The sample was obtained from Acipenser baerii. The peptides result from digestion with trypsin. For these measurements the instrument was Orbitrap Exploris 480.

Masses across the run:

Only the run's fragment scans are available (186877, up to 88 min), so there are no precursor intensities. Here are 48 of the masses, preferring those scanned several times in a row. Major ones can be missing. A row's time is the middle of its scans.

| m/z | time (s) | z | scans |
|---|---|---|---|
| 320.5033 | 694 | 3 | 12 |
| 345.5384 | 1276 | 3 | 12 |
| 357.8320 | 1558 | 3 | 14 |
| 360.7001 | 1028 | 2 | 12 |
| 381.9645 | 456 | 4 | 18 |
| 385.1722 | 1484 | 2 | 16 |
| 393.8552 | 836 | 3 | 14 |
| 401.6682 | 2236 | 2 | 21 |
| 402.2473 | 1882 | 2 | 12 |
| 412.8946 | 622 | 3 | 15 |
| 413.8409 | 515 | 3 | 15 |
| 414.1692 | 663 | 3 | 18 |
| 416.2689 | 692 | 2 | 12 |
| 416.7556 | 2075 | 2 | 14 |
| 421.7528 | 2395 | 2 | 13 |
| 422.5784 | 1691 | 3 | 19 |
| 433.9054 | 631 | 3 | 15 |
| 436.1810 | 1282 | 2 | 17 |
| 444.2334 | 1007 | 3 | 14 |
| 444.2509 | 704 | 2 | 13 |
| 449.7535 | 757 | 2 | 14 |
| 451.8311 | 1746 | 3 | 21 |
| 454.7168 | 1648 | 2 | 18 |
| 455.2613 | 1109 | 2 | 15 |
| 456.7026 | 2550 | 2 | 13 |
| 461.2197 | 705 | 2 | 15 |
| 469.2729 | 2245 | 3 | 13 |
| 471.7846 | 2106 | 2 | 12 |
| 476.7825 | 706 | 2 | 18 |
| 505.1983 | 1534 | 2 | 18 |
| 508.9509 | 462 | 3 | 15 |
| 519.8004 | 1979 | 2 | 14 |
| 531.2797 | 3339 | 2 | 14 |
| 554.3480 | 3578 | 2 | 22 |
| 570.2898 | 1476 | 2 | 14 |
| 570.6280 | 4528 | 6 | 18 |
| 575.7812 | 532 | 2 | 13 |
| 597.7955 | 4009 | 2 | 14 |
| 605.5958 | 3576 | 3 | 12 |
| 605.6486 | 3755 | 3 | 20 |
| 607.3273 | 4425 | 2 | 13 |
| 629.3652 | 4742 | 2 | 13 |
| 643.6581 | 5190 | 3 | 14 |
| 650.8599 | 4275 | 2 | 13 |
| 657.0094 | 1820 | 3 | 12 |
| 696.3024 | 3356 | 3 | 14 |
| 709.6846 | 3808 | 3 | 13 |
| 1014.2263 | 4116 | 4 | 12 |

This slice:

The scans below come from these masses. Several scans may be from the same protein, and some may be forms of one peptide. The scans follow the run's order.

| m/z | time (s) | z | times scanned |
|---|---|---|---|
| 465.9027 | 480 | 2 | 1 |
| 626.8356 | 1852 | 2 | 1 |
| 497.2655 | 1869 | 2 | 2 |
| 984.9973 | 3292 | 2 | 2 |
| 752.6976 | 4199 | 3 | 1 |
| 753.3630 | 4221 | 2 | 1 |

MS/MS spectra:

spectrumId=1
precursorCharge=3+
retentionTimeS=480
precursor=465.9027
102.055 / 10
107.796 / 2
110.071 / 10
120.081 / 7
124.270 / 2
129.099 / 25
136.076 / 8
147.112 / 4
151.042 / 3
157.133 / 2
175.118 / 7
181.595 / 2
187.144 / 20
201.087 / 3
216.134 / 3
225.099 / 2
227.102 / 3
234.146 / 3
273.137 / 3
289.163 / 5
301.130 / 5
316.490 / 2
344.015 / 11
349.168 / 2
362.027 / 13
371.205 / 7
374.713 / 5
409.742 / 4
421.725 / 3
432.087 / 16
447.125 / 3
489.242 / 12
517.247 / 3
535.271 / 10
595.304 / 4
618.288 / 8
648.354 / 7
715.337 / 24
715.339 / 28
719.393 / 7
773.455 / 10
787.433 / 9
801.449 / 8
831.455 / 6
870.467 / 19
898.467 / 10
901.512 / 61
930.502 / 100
Candidates, best first: not identified

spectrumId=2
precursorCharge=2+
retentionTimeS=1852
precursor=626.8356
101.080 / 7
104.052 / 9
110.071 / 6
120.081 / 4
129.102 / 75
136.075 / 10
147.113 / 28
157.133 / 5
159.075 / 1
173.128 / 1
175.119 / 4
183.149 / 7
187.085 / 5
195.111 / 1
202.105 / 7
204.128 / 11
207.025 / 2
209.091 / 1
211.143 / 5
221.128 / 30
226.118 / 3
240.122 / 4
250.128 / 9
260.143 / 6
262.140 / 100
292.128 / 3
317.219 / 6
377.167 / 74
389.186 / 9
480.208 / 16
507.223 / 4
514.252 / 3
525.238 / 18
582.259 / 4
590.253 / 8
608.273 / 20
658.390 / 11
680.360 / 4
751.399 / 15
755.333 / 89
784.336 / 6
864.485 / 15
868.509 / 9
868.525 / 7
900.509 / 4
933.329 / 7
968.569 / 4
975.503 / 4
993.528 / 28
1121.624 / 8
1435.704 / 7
Candidates, best first:
  MKEIAEAYLGK	99%
Protein: Heat shock protein 70 (G1EHI2, Acipenser ruthenus)
Interpreted peaks: 104.052 -> M immonium; 129.102 -> y1-H2O; 136.075 -> Y immonium; 147.113 -> y1; 260.143 -> b2; 317.219 -> y3; 389.186 -> b3; 680.360 -> y6; 751.399 -> y7; 864.485 -> y8; 993.528 -> y9; 1121.624 -> y10

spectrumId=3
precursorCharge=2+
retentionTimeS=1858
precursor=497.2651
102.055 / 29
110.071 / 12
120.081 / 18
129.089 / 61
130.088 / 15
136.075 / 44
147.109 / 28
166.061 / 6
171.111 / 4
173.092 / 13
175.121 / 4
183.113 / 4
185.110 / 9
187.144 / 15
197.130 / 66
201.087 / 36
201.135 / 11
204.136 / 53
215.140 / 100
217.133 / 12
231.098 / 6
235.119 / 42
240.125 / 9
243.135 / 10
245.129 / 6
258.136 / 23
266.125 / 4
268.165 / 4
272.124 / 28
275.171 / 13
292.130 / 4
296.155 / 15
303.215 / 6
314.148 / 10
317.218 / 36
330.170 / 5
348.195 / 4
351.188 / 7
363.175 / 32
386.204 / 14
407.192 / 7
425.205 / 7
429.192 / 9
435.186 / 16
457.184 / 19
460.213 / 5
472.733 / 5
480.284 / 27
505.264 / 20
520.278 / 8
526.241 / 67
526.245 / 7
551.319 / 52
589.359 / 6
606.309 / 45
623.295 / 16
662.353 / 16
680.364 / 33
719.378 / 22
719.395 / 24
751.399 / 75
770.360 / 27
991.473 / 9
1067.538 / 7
Relative to scan 2, the neutral mass is about 259.14 Da lighter. Recurring here: that scan's y3, y6 and y7.
Candidates, best first:
  EIAEAYLGK	95%
Protein: Heat shock protein 70 (G1EHI2, Acipenser ruthenus)
Interpreted peaks: 102.055 -> a1; 130.088 -> y1-NH3; 136.075 -> Y immonium; 204.136 -> y2; 215.140 -> a2; 243.135 -> b2; 272.124 -> int AEA; 317.218 -> y3; 348.195 -> int AYL; 425.205 -> b4-H2O; 435.186 -> int AEAY; 480.284 -> y4; 551.319 -> y5; 662.353 -> y6-H2O; 680.364 -> y6; 751.399 -> y7
Likely interfering peptide: PHQYPFLTTEQK/3 at m/z 496.92, with 235.119 -> b2; 275.171 -> y2; 505.264 -> y4; 526.245 -> b4; 606.309 -> y5; 623.295 -> b5; 719.395 -> y6; 770.360 -> b6

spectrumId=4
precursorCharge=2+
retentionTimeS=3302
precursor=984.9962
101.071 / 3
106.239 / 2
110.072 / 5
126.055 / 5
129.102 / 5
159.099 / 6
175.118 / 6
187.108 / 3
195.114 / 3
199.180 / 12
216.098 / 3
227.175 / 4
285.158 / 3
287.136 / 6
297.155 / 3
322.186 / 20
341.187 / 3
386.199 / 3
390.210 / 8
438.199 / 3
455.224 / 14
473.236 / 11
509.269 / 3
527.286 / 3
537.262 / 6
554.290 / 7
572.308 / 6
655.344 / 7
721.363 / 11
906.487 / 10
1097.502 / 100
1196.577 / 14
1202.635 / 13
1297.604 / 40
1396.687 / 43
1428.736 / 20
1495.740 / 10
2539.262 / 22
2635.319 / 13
Candidates, best first:
  SVTNAVVTVPAYFNDSQR with an M+1 precursor	99%
Protein: Heat shock protein 70 (G1EHI2, Acipenser ruthenus)
Interpreted peaks: 101.071 -> Q immonium; 175.118 -> y1; 187.108 -> b2; 216.098 -> int TN; 285.158 -> int NAV; 287.136 -> int TNA; 390.210 -> y3; 455.224 -> b5-H2O; 473.236 -> b5; 554.290 -> b6-H2O; 572.308 -> b6; 1097.502 -> y9; 1196.577 -> y10; 1202.635 -> b12; 1297.604 -> y11; 1396.687 -> y12; 1495.740 -> y13

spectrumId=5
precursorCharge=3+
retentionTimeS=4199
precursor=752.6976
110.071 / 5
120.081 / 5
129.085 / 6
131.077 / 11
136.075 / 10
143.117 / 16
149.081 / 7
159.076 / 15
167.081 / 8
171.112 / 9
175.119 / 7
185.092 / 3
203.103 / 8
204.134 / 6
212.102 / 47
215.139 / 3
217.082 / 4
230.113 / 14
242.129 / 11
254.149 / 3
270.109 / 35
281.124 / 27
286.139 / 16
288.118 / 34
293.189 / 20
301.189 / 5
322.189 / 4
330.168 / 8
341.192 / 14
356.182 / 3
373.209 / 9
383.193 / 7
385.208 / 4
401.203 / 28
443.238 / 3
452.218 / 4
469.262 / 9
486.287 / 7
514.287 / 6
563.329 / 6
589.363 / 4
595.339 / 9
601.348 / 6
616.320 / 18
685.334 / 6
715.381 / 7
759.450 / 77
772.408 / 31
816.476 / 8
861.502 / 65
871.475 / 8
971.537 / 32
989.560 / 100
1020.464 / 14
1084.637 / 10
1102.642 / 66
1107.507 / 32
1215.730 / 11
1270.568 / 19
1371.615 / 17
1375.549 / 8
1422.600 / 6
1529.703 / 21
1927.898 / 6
Candidates, best first:
  GTAVGIDLGTTYSC(mmts)VGVFQHGK	99%
Protein: Heat shock protein 70 (G1EHI2, Acipenser ruthenus)
Interpreted peaks: 110.071 -> H immonium; 120.081 -> F immonium; 136.075 -> Y immonium; 159.076 -> b2; 204.134 -> y2; 212.102 -> b3-H2O; 230.113 -> b3; 286.139 -> int GID; 341.192 -> y3; 373.209 -> int LGTT; 385.208 -> int VGID; 616.320 -> y5; 715.381 -> y6; 772.408 -> y7; 871.475 -> y8; 1020.464 -> y9; 1107.507 -> y10; 1270.568 -> y11; 1371.615 -> y12; 1927.898 -> y18

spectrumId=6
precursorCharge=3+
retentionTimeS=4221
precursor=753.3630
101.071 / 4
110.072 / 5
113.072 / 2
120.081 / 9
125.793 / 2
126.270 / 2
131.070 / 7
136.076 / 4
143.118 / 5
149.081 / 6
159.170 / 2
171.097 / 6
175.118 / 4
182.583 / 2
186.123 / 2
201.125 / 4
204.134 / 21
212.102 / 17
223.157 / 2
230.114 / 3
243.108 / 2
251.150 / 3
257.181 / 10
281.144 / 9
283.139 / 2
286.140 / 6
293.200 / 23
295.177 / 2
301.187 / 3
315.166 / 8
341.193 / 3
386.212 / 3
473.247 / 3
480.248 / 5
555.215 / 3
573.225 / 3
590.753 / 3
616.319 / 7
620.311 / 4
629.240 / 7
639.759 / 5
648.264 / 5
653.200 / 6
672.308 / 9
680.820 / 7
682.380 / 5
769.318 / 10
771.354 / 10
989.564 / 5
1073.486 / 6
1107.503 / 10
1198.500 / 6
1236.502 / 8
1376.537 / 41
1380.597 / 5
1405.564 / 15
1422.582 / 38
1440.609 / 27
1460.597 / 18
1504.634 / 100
Candidates, best first:
  GTAVGIDLGTTYSC(mmts)VGVFQHGK with an M+2 precursor	60%
Protein: Heat shock protein 70 (G1EHI2, Acipenser ruthenus), if the peptide is right
Interpreted peaks: 101.071 -> Q immonium; 110.072 -> H immonium; 120.081 -> F immonium; 136.076 -> Y immonium; 171.097 -> y3 2+; 186.123 -> y2-H2O; 204.134 -> y2; 212.102 -> b3-H2O; 230.114 -> b3; 341.193 -> y3; 616.319 -> y5; 1107.503 -> y10

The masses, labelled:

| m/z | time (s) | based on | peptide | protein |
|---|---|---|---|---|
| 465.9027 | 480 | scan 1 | no label | - |
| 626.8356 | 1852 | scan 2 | MKEIAEAYLGK | Heat shock protein 70 (G1EHI2) |
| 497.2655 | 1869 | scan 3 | EIAEAYLGK | Heat shock protein 70 (G1EHI2) |
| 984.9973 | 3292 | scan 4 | SVTNAVVTVPAYFNDSQR with an M+1 precursor | Heat shock protein 70 (G1EHI2) |
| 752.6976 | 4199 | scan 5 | GTAVGIDLGTTYSC(mmts)VGVFQHGK | Heat shock protein 70 (G1EHI2) |
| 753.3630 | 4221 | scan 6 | GTAVGIDLGTTYSC(mmts)VGVFQHGK with an M+2 precursor (uncertain) | Heat shock protein 70 (G1EHI2), if the peptide is right |

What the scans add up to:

- Scans 2, 3, 4 and 5: 4 peptides of Heat shock protein 70 (G1EHI2, Acipenser ruthenus). These scans cover residues 4-25 and 127-155 of its 646 residues. Scan 6 may belong here too.